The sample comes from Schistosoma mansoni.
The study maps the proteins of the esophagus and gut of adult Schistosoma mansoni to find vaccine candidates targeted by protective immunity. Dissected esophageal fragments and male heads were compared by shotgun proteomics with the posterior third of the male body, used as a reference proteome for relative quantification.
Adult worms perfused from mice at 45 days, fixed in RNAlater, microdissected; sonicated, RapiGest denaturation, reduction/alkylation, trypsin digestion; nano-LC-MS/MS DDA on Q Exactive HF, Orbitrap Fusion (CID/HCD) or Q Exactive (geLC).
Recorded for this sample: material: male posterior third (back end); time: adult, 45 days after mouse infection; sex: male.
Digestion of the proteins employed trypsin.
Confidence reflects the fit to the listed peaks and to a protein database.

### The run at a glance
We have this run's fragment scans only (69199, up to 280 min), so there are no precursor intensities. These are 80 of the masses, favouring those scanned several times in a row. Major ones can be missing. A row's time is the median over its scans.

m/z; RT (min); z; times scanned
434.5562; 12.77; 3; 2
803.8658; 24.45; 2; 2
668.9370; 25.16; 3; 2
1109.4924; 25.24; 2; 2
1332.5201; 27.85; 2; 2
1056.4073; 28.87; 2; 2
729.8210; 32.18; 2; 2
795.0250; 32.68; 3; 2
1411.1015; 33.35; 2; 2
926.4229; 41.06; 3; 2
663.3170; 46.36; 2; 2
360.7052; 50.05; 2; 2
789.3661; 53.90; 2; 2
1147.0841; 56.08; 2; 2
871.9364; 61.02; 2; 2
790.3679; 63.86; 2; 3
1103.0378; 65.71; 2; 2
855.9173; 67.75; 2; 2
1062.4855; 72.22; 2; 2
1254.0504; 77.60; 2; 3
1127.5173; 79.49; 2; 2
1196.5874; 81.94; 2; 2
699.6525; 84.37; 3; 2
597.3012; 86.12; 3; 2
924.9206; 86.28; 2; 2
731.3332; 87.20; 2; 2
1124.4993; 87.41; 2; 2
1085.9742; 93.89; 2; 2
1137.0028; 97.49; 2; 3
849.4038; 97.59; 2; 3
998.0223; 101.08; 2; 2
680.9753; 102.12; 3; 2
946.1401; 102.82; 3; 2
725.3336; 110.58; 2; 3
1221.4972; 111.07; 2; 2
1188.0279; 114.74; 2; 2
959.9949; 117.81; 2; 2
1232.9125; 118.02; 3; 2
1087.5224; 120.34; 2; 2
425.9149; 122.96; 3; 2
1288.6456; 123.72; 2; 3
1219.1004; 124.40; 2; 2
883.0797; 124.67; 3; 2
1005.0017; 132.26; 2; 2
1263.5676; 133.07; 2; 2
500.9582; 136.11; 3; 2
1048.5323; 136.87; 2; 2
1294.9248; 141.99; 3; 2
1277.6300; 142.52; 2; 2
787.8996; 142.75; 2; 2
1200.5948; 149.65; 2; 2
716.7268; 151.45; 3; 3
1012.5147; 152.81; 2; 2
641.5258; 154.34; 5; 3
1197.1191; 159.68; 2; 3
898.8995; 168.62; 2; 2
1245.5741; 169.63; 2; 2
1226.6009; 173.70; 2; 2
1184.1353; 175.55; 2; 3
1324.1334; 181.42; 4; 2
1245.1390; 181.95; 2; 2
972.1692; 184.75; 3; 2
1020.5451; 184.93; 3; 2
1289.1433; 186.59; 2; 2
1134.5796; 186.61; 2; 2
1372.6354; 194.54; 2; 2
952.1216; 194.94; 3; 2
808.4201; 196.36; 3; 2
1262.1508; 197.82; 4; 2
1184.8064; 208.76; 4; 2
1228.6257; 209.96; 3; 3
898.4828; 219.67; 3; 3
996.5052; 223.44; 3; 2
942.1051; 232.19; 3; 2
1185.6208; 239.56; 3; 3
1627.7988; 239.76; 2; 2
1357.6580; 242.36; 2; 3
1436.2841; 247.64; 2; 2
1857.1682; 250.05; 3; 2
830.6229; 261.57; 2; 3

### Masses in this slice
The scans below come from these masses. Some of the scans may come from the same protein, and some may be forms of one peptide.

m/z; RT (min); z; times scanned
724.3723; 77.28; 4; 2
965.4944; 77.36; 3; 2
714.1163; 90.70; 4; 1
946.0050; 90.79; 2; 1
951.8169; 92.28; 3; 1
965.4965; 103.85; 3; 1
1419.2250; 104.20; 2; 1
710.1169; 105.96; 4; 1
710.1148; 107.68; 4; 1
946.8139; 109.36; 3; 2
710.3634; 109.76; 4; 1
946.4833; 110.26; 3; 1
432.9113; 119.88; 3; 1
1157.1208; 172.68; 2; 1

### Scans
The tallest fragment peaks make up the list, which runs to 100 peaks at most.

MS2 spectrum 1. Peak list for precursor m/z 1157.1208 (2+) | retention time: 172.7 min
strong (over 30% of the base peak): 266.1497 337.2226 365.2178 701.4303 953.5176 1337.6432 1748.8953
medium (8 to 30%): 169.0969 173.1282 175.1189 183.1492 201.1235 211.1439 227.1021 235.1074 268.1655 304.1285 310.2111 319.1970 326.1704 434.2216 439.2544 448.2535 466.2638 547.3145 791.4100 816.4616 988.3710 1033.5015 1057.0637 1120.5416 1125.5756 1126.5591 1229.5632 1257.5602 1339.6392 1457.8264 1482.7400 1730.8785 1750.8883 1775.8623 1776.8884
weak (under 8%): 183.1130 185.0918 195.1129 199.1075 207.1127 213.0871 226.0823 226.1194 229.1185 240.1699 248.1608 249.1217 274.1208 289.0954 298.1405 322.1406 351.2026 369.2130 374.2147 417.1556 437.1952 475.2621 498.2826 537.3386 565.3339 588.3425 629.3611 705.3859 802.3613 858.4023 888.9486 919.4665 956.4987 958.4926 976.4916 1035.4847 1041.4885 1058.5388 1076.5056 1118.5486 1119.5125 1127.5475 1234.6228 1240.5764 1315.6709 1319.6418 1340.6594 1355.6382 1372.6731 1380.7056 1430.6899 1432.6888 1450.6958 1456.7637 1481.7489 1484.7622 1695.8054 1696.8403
Top hit: VPIVEPEVLPDGDHDLLTAQR
Est. probability: 0.85
Competing matches: none found
Fragment assignments: y12+ 1337.6432, y8+ 953.5176, y6+ 701.4303, y10+ 1125.5756, internal VEP 326.1704, y7+ 816.4616, y1+ 175.1189, y16+ 1775.8623, internal PIVE 439.2544, b3+ 310.2111, y4+ 475.2621, y11+ 1240.5764, y5+ 588.3425, y12-H2O+ 1319.6418, y3+ 374.2147

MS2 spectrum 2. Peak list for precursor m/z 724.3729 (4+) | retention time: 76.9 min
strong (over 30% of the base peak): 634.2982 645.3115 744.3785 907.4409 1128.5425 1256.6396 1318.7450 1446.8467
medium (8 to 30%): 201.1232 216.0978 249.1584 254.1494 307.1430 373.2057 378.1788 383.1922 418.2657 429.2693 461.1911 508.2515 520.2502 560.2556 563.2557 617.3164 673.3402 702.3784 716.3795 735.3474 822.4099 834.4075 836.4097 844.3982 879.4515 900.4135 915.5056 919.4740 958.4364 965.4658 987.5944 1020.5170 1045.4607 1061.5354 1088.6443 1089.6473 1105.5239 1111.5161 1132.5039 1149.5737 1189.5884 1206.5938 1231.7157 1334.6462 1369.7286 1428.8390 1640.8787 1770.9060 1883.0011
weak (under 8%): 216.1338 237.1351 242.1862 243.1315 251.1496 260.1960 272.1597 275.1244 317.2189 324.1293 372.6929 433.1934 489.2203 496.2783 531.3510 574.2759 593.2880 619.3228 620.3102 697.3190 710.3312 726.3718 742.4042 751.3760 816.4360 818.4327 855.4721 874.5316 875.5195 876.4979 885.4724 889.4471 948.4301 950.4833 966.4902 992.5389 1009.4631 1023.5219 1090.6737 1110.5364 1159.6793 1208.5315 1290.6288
Top hit: none found

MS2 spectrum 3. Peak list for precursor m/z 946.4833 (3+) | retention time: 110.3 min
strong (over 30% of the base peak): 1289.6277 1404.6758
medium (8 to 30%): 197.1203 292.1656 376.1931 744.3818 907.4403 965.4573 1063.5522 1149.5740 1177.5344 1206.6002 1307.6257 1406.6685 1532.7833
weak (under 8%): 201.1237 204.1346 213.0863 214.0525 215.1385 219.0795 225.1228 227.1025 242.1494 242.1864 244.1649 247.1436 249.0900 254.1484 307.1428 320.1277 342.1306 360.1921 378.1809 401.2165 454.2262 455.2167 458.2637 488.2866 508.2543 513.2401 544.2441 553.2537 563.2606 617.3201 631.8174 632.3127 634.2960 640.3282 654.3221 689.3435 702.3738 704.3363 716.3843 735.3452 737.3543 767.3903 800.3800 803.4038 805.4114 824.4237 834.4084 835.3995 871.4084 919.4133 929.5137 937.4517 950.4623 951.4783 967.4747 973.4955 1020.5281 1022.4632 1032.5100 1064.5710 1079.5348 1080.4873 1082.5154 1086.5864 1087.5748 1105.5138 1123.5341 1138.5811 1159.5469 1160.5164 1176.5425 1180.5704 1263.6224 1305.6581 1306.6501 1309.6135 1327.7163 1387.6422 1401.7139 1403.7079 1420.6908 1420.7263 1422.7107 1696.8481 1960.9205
Top hit: ALADHHVYLEGTLLKPNMVTAGQAC[+57.0215]K
Est. probability: 0.99
Competing matches: none found
Fragment assignments: b12-H2O+ 1289.6277, b11+ 1206.6002, b7+ 744.3818, b12+ 1307.6257, b10+ 1149.5740, y9+ 965.4573, b8+ 907.4403, b9+ 1020.5281, b12++ 654.3221, y7+ 735.3452, y5+ 563.2606, y2+ 307.1428, b13+ 1420.7263, y6+ 634.2960, b5+ 508.2543, y8+ 834.4084, y3+ 378.1809, b8++ 454.2262, a7+ 716.3843, y11+ 1176.5425

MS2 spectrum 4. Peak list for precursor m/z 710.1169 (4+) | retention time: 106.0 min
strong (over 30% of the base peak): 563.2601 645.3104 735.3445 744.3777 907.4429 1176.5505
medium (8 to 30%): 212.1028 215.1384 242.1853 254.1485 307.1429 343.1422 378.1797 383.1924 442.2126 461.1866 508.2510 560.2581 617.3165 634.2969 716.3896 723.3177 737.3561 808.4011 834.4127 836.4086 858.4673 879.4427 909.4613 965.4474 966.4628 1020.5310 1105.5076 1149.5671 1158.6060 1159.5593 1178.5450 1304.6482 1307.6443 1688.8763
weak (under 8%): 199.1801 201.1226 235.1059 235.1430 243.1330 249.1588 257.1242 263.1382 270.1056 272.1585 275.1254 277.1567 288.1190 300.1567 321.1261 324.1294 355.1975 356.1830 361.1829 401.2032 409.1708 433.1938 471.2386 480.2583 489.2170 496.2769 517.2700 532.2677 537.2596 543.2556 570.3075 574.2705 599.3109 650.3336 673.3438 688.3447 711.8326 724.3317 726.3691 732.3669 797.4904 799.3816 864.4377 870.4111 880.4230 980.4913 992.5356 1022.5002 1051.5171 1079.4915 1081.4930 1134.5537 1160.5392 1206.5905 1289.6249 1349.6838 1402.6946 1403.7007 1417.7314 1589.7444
Same neutral mass as scan 3, in a different charge state, but 4 min earlier. Recurring here: scan 3's y2+, y3+, y5+, y6+, y7+, y8+, y9+ and y11+.
Top hit: ALADHHVYLEGTLLKPNMVTAGQAC[+57.0215]K
Est. probability: 0.99
Competing matches: none found
Fragment assignments: y11+ 1176.5505, b6+ 645.3104, y7+ 735.3445, b7+ 744.3777, b8+ 907.4429, y5+ 563.2601, y6+ 634.2969, a8+ 879.4427, y2+ 307.1429, y12+ 1304.6482, y3+ 378.1797, a6+ 617.3165, y8+ 834.4127, internal PN 212.1028, internal PNM 343.1422, b10+ 1149.5671, internal GTL-H2O 254.1485, b9+ 1020.5310, internal ADHH 461.1866, b5+ 508.2510, y9+ 965.4474, b12+ 1307.6443, internal TL 215.1384, internal PNMV 442.2126, y16+ 1688.8763, y17++ 909.4613, internal LK 242.1853, internal GTL 272.1585, y4-NH3+ 489.2170, internal VY-CO 235.1430, internal YL-CO 249.1588, internal VT 201.1226, b11+ 1206.5905, internal LAD 300.1567, internal LE 243.1330, internal ADH 324.1294, y10+ 1079.4915, a9+ 992.5356, internal HH 275.1254, a5+ 480.2583, internal AGQ 257.1242, internal EGT-H2O 270.1056, internal KPNM 471.2386, internal YL 277.1567, internal VY 263.1382, internal PNMVT 543.2556, b12-H2O+ 1289.6249, internal LEGT 401.2032, y13+ 1417.7314, b7-H2O+ 726.3691, internal EGT 288.1190, internal HHVY 537.2596

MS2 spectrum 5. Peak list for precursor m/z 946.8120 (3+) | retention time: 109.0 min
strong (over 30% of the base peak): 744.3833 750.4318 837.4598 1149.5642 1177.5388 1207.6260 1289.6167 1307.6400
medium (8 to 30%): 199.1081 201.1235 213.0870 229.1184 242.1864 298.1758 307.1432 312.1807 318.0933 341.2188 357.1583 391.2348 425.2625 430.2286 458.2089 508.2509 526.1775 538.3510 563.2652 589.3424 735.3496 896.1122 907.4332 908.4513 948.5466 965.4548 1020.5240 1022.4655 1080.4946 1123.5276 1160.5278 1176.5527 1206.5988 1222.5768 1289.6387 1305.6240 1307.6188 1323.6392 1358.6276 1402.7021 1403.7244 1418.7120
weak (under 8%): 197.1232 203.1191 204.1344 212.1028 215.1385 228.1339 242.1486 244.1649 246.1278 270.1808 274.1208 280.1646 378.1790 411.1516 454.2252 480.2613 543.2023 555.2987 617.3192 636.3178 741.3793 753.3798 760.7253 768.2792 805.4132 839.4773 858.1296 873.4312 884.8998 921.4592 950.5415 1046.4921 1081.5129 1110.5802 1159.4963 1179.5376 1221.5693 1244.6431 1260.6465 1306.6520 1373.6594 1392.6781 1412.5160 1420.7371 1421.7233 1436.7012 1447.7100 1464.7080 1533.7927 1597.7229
Relative to scan 4, this peptide measures about 0.98 Da heavier. The peaks in common include scan 4's b10+, b11+, b12+, y2+, y3+, y5+, y7+ and y9+. Moved by the same mass: scan 4's y11+ to 1177.5388, y12+ to 1305.6240, y13+ to 1418.7120.
Top hit: ALADHHVYLEGTLLKPN[+0.9840]MVTAGQAC[+57.0215]K
Est. probability: 0.98
Competing matches: none found
Fragment assignments: y11+ 1177.5388, b12-H2O+ 1289.6167, b10+ 1149.5642, b7+ 744.3833, b12+ 1307.6400, b9+ 1020.5240, b8+ 907.4332, y2+ 307.1432, y7+ 735.3496, b11+ 1206.5988, y9+ 965.4548, b5+ 508.2509, y5+ 563.2652, y13+ 1418.7120, y10+ 1080.4946, b13-H2O+ 1402.7021, y11-NH3+ 1160.5278, y12+ 1305.6240, b8++ 454.2252, b13+ 1420.7371, y3+ 378.1790, b14+ 1533.7927

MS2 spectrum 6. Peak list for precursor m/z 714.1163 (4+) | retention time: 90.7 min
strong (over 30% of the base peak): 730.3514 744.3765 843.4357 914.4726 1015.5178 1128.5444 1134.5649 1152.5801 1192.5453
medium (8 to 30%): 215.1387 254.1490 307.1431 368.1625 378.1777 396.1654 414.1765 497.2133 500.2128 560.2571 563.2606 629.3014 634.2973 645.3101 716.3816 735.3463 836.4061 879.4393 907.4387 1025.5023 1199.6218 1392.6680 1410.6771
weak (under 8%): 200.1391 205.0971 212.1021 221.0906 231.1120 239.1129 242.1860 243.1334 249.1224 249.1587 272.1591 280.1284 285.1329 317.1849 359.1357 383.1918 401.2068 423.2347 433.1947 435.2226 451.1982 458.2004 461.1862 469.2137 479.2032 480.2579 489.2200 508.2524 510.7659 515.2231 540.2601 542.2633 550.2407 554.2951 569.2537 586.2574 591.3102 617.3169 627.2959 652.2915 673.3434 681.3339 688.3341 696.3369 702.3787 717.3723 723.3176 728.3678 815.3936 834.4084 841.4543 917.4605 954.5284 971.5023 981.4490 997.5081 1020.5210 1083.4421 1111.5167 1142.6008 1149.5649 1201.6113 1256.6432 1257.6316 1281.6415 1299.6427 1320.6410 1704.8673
Compared with scan 4, this peptide measures about 16.00 Da heavier. The peaks in common include scan 4's b9+, b10+, y2+, y3+, y5+, y6+, y7+ and y8+. Moved by the same mass, divided by the ion's charge: scan 4's y9+ to 981.4490, y11+ to 1192.5453, y12+ to 1320.6410, y16+ to 1704.8673, y17++ to 917.4605.
Top hit: ALADHHVYLEGTLLKPNM[+15.9949]VTAGQAC[+57.0215]K
Est. probability: 0.99
Competing matches: none found
Fragment assignments: y11-CH4SO+ 1128.5444, b7+ 744.3765, y11+ 1192.5453, b6+ 645.3101, b8+ 907.4387, y7+ 735.3463, y5+ 563.2606, y6+ 634.2973, y2+ 307.1431, a7+ 716.3816, y3+ 378.1777, internal GTL-H2O 254.1490, a6+ 617.3169, y12+ 1320.6410, b10+ 1149.5649, y8+ 834.4084, b5+ 508.2524, internal ADHH 461.1862, y17++ 917.4605, y16+ 1704.8673, internal PNM[+15.9949] 359.1357, b9+ 1020.5210, internal GTL 272.1591, a5+ 480.2579, b6-H2O+ 627.2959, y12-CH4SO+ 1256.6432, internal DHHV 489.2200, b9++ 510.7659, y23++ 1299.6427, y13++ 717.3723, y9+ 981.4490

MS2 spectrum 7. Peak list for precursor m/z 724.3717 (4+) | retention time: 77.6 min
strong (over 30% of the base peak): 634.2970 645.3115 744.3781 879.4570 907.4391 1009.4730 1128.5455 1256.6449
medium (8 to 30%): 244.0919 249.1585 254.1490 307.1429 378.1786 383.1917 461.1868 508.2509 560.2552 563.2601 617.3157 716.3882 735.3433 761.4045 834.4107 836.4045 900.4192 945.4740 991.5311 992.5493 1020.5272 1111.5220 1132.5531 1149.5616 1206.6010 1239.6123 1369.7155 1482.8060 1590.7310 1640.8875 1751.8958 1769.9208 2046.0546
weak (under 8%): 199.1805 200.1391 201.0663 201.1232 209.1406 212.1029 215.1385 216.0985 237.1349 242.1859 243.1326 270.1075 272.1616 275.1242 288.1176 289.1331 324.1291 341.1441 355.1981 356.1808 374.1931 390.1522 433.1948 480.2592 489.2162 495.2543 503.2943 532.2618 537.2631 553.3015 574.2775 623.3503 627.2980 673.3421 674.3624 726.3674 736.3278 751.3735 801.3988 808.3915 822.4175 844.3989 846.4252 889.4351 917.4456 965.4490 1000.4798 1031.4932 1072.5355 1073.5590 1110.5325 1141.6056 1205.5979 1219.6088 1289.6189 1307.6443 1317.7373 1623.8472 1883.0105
Top hit: unassigned

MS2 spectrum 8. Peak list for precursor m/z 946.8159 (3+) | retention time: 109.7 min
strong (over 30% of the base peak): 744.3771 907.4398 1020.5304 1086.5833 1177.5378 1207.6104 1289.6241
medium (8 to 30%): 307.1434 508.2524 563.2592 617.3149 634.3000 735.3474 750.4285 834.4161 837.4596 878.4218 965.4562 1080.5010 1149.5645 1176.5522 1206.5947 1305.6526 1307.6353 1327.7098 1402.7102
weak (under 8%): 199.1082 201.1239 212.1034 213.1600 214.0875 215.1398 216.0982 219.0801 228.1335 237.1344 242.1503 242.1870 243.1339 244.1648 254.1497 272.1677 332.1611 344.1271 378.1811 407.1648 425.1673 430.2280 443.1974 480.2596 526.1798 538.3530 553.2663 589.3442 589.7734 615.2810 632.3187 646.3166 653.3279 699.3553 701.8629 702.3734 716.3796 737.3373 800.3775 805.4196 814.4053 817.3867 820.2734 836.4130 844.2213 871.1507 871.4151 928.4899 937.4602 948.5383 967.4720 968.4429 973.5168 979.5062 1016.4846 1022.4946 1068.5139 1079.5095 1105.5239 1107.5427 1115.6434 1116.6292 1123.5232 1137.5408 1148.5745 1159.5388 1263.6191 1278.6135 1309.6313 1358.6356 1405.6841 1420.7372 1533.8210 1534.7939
The same precursor as scan 5. Recurring here: scan 5's y2+, y3+, y5+, y7+, y9+, y10+, y11+ and y12+.
Top hit: ALADHHVYLEGTLLKPN[+0.9840]MVTAGQAC[+57.0215]K
Est. probability: 0.98
Competing matches: none found
Fragment assignments: b12-H2O+ 1289.6241, y11+ 1177.5378, b8+ 907.4398, b7+ 744.3771, b9+ 1020.5304, b12+ 1307.6353, b10+ 1149.5645, b11+ 1206.5947, y7+ 735.3474, y9+ 965.4562, y5+ 563.2592, y10+ 1080.5010, y2+ 307.1434, y12+ 1305.6526, y6+ 634.3000, b5+ 508.2524, y8+ 834.4161, b13-H2O+ 1402.7102, b14+ 1533.8210, b13+ 1420.7372, y3+ 378.1811, internal LK 242.1870, y11-H2O+ 1159.5388, internal VT 201.1239, internal TL 215.1398, internal LE 243.1339, a5+ 480.2596, internal PN[+0.9840]M 344.1271, internal PN[+0.9840]MVTA 615.2810, b17-H2O++ 928.4899, internal HV 237.1344, y12++ 653.3279, y8-NH3+ 817.3867, b13-H2O++ 701.8629, internal PN[+0.9840]MV 443.1974

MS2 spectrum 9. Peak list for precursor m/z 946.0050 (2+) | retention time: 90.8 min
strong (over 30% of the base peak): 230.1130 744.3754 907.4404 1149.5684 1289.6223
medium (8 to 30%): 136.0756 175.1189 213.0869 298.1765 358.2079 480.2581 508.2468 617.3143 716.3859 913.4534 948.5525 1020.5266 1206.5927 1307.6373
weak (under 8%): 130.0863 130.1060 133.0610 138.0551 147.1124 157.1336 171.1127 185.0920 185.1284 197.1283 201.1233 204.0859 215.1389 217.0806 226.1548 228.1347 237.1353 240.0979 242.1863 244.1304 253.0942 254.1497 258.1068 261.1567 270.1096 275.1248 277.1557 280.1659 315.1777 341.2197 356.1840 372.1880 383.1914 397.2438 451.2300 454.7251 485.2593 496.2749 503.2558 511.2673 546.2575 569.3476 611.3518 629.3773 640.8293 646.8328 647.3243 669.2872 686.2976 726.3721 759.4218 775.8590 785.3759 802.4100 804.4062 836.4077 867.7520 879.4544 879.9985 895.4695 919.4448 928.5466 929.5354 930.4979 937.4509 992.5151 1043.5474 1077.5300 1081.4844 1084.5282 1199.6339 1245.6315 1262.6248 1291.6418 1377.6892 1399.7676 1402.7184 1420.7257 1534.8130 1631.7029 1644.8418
Relative to scan 3, the neutral mass is about 946.43 Da lighter. The peaks in common include scan 3's b5+, b7+, b8+, b9+, b10+, b11+, b12+ and b13+. Moved by the same mass: that scan's y11+ to 230.1130 (y2+ here).
Top hit: ALADHHVYLEGTLLKPN
Est. probability: 0.99
Competing matches: none found
Fragment assignments: b12-H2O+ 1289.6223, y2+ 230.1130, b7+ 744.3754, b10+ 1149.5684, b8+ 907.4404, b9+ 1020.5266, b11+ 1206.5927, b12+ 1307.6373, y3+ 358.2079, b5+ 508.2468, a7+ 716.3859, imm Y 136.0756, y2-NH3+ 213.0869, a5+ 480.2581, b13-H2O+ 1402.7184, internal LK 242.1863, internal KP 226.1548, b13+ 1420.7257, internal TL 215.1389, a2+ 157.1336, b2+ 185.1284, y1+ 133.0610, internal HH 275.1248, internal YL 277.1557, internal TL-H2O 197.1283, internal HV 237.1353, b7-H2O+ 726.3721, internal DH 253.0942

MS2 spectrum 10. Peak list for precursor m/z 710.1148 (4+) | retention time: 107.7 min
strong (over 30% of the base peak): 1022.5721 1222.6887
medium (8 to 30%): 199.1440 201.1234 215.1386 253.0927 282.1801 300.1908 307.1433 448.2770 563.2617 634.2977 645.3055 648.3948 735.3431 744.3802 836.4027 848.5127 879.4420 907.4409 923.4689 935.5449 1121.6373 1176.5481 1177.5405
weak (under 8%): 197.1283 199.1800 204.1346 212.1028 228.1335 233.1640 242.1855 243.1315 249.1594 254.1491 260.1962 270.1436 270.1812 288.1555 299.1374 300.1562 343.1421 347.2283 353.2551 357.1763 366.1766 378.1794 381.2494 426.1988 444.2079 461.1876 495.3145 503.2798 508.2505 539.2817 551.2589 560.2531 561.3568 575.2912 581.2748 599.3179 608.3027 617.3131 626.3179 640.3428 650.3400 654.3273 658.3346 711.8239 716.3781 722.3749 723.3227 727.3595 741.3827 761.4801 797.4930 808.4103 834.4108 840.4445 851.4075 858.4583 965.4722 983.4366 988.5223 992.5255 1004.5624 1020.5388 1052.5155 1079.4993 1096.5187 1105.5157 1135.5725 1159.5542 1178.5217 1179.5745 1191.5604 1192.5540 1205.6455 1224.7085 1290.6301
Same neutral mass as scan 3, at another charge, but 3 min earlier. Shared peaks include that scan's b12++, y2+, y3+, y5+, y6+, y7+, y8+ and y11+.
Top hit: ALADHHVYLEGTLLKPNMVTAGQAC[+57.0215]K
Est. probability: 0.99
Competing matches: none found
Fragment assignments: b8+ 907.4409, b6+ 645.3055, y7+ 735.3431, b7+ 744.3802, y11+ 1176.5481, y5+ 563.2617, a8+ 879.4420, y6+ 634.2977, y2+ 307.1433, a9+ 992.5255, y10+ 1079.4993, b12++ 654.3273, a6+ 617.3131, y3+ 378.1794, b10++ 575.2912, b5+ 508.2505, b9+ 1020.5388, y8+ 834.4108

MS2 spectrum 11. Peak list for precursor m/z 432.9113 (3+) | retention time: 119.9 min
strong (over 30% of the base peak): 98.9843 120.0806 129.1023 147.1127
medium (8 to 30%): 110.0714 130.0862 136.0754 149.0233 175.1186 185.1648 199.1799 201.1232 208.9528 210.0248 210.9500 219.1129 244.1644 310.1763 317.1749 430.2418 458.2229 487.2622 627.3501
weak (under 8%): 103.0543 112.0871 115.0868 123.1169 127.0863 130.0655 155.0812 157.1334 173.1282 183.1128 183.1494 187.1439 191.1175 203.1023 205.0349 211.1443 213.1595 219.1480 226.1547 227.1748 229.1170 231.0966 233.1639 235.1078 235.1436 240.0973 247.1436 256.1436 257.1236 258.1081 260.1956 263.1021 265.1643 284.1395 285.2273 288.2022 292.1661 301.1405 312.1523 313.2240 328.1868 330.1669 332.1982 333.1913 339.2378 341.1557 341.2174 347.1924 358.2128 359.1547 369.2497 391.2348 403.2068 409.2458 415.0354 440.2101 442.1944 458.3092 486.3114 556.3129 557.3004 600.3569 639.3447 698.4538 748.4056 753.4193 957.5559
Top hit: VTEQVLAFVYK
Est. probability: 0.99
Competing matches: none found
Fragment assignments: imm F 120.0806, y1-H2O+ 129.1023, y1+ 147.1127, imm Y 136.0754, y2+ 310.1763, b2+ 201.1232, y1-NH3+ 130.0862, b4+ 458.2229, y5+ 627.3501, b2-H2O+ 183.1128, a2+ 173.1282, internal TEQ 359.1547, b3-H2O+ 312.1523, y3+ 409.2458, y3-H2O+ 391.2348, y4+ 556.3129, y2-H2O+ 292.1661, internal LAF 332.1982, internal QVL 341.2174, b3+ 330.1669, b4-H2O+ 440.2101

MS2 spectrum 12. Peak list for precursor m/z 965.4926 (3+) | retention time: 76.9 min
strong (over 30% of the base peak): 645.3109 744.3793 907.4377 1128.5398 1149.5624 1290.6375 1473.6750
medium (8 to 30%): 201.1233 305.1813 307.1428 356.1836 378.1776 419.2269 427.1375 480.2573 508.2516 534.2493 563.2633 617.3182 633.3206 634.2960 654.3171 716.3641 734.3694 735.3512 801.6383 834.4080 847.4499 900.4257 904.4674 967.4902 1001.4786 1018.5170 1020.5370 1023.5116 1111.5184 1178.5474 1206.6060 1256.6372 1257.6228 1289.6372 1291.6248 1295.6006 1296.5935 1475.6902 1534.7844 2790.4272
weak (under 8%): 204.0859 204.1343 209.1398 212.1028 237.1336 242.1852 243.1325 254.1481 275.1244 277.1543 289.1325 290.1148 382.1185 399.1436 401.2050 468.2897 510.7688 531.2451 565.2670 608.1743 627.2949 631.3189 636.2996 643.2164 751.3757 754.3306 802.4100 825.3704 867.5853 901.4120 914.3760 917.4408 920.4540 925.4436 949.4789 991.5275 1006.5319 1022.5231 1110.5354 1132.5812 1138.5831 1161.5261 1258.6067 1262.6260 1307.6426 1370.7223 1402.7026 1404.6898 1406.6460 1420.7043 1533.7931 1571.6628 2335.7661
Top hit: unidentified

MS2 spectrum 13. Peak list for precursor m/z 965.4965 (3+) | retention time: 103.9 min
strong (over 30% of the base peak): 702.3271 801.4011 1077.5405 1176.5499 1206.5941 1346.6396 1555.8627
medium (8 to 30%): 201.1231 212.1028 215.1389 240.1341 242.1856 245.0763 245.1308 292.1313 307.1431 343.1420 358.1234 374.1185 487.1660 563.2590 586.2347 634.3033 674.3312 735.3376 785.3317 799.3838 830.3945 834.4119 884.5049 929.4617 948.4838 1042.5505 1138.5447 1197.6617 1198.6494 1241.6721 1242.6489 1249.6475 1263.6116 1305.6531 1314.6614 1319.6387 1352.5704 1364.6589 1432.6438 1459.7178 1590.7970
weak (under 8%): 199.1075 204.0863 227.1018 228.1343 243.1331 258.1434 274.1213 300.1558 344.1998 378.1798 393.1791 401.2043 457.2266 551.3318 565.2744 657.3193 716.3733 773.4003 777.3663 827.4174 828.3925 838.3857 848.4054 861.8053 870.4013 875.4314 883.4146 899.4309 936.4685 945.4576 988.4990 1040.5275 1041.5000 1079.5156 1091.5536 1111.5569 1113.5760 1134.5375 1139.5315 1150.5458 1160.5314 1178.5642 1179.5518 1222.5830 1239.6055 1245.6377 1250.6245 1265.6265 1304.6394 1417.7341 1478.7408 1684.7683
Compared with scan 4, this peptide measures about 57.03 Da heavier. The peaks in common include scan 4's y5+, y6+, y7+, y8+, y10+, y11+, y12+ and y13+. Shifted by that mass: scan 4's b5+ to 565.2744, b6+ to 702.3271, b7+ to 801.4011, b9+ to 1077.5405, b10+ to 1206.5941.
Top hit: [+57.0215]-ALADHHVYLEGTLLKPNMVTAGQAC[+57.0215]K
Est. probability: 0.70
Competing matches: none found
Fragment assignments: y11+ 1176.5499, b12-H2O+ 1346.6396, b10+ 1206.5941, b7+ 801.4011, b6+ 702.3271, b9+ 1077.5405, y7+ 735.3376, b11+ 1263.6116, y6+ 634.3033, b12+ 1364.6589, y5+ 563.2590, internal PN 212.1028, y2+ 307.1431, internal TL 215.1389, b13-H2O+ 1459.7178, internal LK 242.1856, internal VT 201.1231, internal PNM 343.1420, y8+ 834.4119, b7++ 401.2043, internal LE 243.1331, b5+ 565.2744, y3+ 378.1798, a7+ 773.4003, y12+ 1304.6394, y13+ 1417.7341, b23-NH3++ 1250.6245, y10+ 1079.5156, internal LAD 300.1558

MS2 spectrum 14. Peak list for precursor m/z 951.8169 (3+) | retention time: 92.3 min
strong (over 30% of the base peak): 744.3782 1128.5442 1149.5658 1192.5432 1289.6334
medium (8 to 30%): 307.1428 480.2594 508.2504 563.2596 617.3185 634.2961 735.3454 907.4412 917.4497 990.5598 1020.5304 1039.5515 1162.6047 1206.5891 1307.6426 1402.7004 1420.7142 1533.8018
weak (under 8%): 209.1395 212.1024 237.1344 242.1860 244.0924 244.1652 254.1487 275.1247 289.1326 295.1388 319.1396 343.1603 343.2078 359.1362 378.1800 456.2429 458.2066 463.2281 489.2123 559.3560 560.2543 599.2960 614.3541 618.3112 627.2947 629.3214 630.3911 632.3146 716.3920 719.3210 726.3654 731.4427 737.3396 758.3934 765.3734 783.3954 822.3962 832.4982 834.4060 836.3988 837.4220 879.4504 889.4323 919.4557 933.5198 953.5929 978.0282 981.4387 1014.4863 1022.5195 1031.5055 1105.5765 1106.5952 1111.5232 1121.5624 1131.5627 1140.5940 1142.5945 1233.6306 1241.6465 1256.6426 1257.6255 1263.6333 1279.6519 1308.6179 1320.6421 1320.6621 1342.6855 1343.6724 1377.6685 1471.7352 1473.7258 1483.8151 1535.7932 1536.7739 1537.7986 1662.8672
Same neutral mass as scan 6, in a different charge state, but 2 min later. Recurring here: that scan's y3+, y5+, y6+, y7+, y8+, y9+, y11+ and y12+.
Top hit: ALADHHVYLEGTLLKPNM[+15.9949]VTAGQAC[+57.0215]K
Est. probability: 0.99
Competing matches: none found
Fragment assignments: b12-H2O+ 1289.6334, y11-CH4SO+ 1128.5442, y11+ 1192.5432, b10+ 1149.5658, b7+ 744.3782, b8+ 907.4412, b9+ 1020.5304, b12+ 1307.6426, b11+ 1206.5891, y7+ 735.3454, b5+ 508.2504, y5+ 563.2596, y6+ 634.2961, y2+ 307.1428, b14+ 1533.8018, b13+ 1420.7142, b13-H2O+ 1402.7004, a5+ 480.2594, y9-CH4SO+ 917.4497, y3+ 378.1800, internal PNM[+15.9949] 359.1362, internal LK 242.1860, y12-CH4SO+ 1256.6426, y8+ 834.4060, a8+ 879.4504, internal PN 212.1024, y4-NH3+ 489.2123, internal HH 275.1247, internal PNM[+15.9949]V 458.2066, b10-H2O+ 1131.5627, b6-H2O+ 627.2947, b7-H2O+ 726.3654, y12+ 1320.6421, b14-H2O++ 758.3934, internal HV 237.1344, internal HV-CO 209.1395, y2-H2O+ 289.1326, b8-H2O+ 889.4323, y9+ 981.4387

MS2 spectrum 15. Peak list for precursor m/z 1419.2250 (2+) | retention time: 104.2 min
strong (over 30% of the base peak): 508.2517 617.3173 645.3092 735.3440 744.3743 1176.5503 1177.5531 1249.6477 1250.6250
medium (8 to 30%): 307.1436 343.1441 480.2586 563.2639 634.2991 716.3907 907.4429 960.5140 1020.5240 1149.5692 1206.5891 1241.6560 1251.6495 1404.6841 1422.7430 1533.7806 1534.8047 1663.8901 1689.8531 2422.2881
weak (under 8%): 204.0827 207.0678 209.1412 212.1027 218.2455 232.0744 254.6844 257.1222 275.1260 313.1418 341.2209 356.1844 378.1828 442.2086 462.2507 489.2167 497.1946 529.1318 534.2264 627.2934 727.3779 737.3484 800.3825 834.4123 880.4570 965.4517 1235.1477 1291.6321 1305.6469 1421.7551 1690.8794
Same neutral mass as scan 4, at another charge, but 2 min earlier. Shared peaks include that scan's y2+, y3+, y5+, y6+, y7+, y8+, y9+ and y11+.
Top hit: ALADHHVYLEGTLLKPNMVTAGQAC[+57.0215]K
Est. probability: 0.99
Competing matches: none found
Fragment assignments: b6+ 645.3092, b7+ 744.3743, y7+ 735.3440, a6+ 617.3173, y11+ 1176.5503, b5+ 508.2517, b8+ 907.4429, y5+ 563.2639, y6+ 634.2991, y2+ 307.1436, a5+ 480.2586, b10+ 1149.5692, b9+ 1020.5240, internal PNM 343.1441, b11+ 1206.5891, internal HH 275.1260, internal PN 212.1027, internal PNMV 442.2086, b6-H2O+ 627.2934, y8+ 834.4123, y9+ 965.4517, y3+ 378.1828, y4-NH3+ 489.2167, internal AGQ 257.1222, internal AC[+57.0215] 232.0744

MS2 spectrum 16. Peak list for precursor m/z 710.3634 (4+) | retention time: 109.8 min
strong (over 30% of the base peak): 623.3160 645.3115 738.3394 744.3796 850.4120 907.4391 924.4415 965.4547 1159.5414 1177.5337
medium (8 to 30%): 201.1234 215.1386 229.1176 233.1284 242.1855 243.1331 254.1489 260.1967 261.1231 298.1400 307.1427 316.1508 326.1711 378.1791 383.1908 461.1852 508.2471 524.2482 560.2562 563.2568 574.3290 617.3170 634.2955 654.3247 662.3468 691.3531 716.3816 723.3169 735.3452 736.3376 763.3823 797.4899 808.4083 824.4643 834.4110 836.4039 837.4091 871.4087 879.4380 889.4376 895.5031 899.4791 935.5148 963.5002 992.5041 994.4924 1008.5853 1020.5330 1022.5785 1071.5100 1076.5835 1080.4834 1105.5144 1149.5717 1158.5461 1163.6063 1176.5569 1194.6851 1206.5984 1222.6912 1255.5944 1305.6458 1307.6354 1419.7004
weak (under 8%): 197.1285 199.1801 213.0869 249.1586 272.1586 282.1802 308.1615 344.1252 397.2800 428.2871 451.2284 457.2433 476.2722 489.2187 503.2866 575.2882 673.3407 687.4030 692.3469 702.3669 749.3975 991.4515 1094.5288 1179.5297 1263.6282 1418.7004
The same neutral mass as scan 8, at another charge and at about the same time. Recurring here: that scan's y5+, y6+, y7+, y8+, y9+, y10+, y11+ and y12+.
Top hit: ALADHHVYLEGTLLKPN[+0.9840]MVTAGQAC[+57.0215]K
Est. probability: 0.98
Competing matches: none found
Fragment assignments: y11+ 1177.5337, y11-H2O+ 1159.5414, b6+ 645.3115, b7+ 744.3796, b8+ 907.4391, y9+ 965.4547, y7+ 735.3452, y5+ 563.2568, y12+ 1305.6458, y6+ 634.2955, b11+ 1206.5984, a7+ 716.3816, y10+ 1080.4834, y8+ 834.4110, y2+ 307.1427, internal GTL-H2O 254.1489, b9+ 1020.5330, b18-NH3++ 994.4924, y3+ 378.1791, a6+ 617.3170, b12++ 654.3247, b12+ 1307.6354, y15-NH3++ 808.4083, b5+ 508.2471, b10+ 1149.5717, b8-H2O+ 889.4376, b10++ 575.2882, internal GTL 272.1586, internal PN[+0.9840]M 344.1252, y4-NH3+ 489.2187, y13+ 1418.7004

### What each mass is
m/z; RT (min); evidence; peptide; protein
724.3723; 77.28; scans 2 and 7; not assigned; -
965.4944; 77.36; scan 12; not assigned; -
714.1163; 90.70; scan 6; ALADHHVYLEGTLLKPNM[+15.9949]VTAGQAC[+57.0215]K; Fructose-bisphosphate aldolase (P53442)
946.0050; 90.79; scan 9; ALADHHVYLEGTLLKPN; Fructose-bisphosphate aldolase (P53442)
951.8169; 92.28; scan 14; ALADHHVYLEGTLLKPNM[+15.9949]VTAGQAC[+57.0215]K; Fructose-bisphosphate aldolase (P53442)
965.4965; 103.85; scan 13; [+57.0215]-ALADHHVYLEGTLLKPNMVTAGQAC[+57.0215]K (uncertain); Fructose-bisphosphate aldolase (P53442), if the peptide is right
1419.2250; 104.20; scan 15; ALADHHVYLEGTLLKPNMVTAGQAC[+57.0215]K; Fructose-bisphosphate aldolase (P53442)
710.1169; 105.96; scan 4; ALADHHVYLEGTLLKPNMVTAGQAC[+57.0215]K; Fructose-bisphosphate aldolase (P53442)
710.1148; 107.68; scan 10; ALADHHVYLEGTLLKPNMVTAGQAC[+57.0215]K; Fructose-bisphosphate aldolase (P53442)
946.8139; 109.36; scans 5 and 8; ALADHHVYLEGTLLKPN[+0.9840]MVTAGQAC[+57.0215]K; Fructose-bisphosphate aldolase (P53442)
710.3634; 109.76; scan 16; ALADHHVYLEGTLLKPN[+0.9840]MVTAGQAC[+57.0215]K; Fructose-bisphosphate aldolase (P53442)
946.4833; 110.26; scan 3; ALADHHVYLEGTLLKPNMVTAGQAC[+57.0215]K; Fructose-bisphosphate aldolase (P53442)
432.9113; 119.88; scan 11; VTEQVLAFVYK; Fructose-bisphosphate aldolase (P53442)
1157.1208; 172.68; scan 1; VPIVEPEVLPDGDHDLLTAQR; Fructose-bisphosphate aldolase (P53442)

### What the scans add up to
- Scans 1, 3, 4, 5, 6, 8, 9, 10, 11, 14, 15 and 16: 4 peptides of Fructose-bisphosphate aldolase (P53442). These scans cover residues 184-241 of its 363 residues. Scan 13 may belong here too.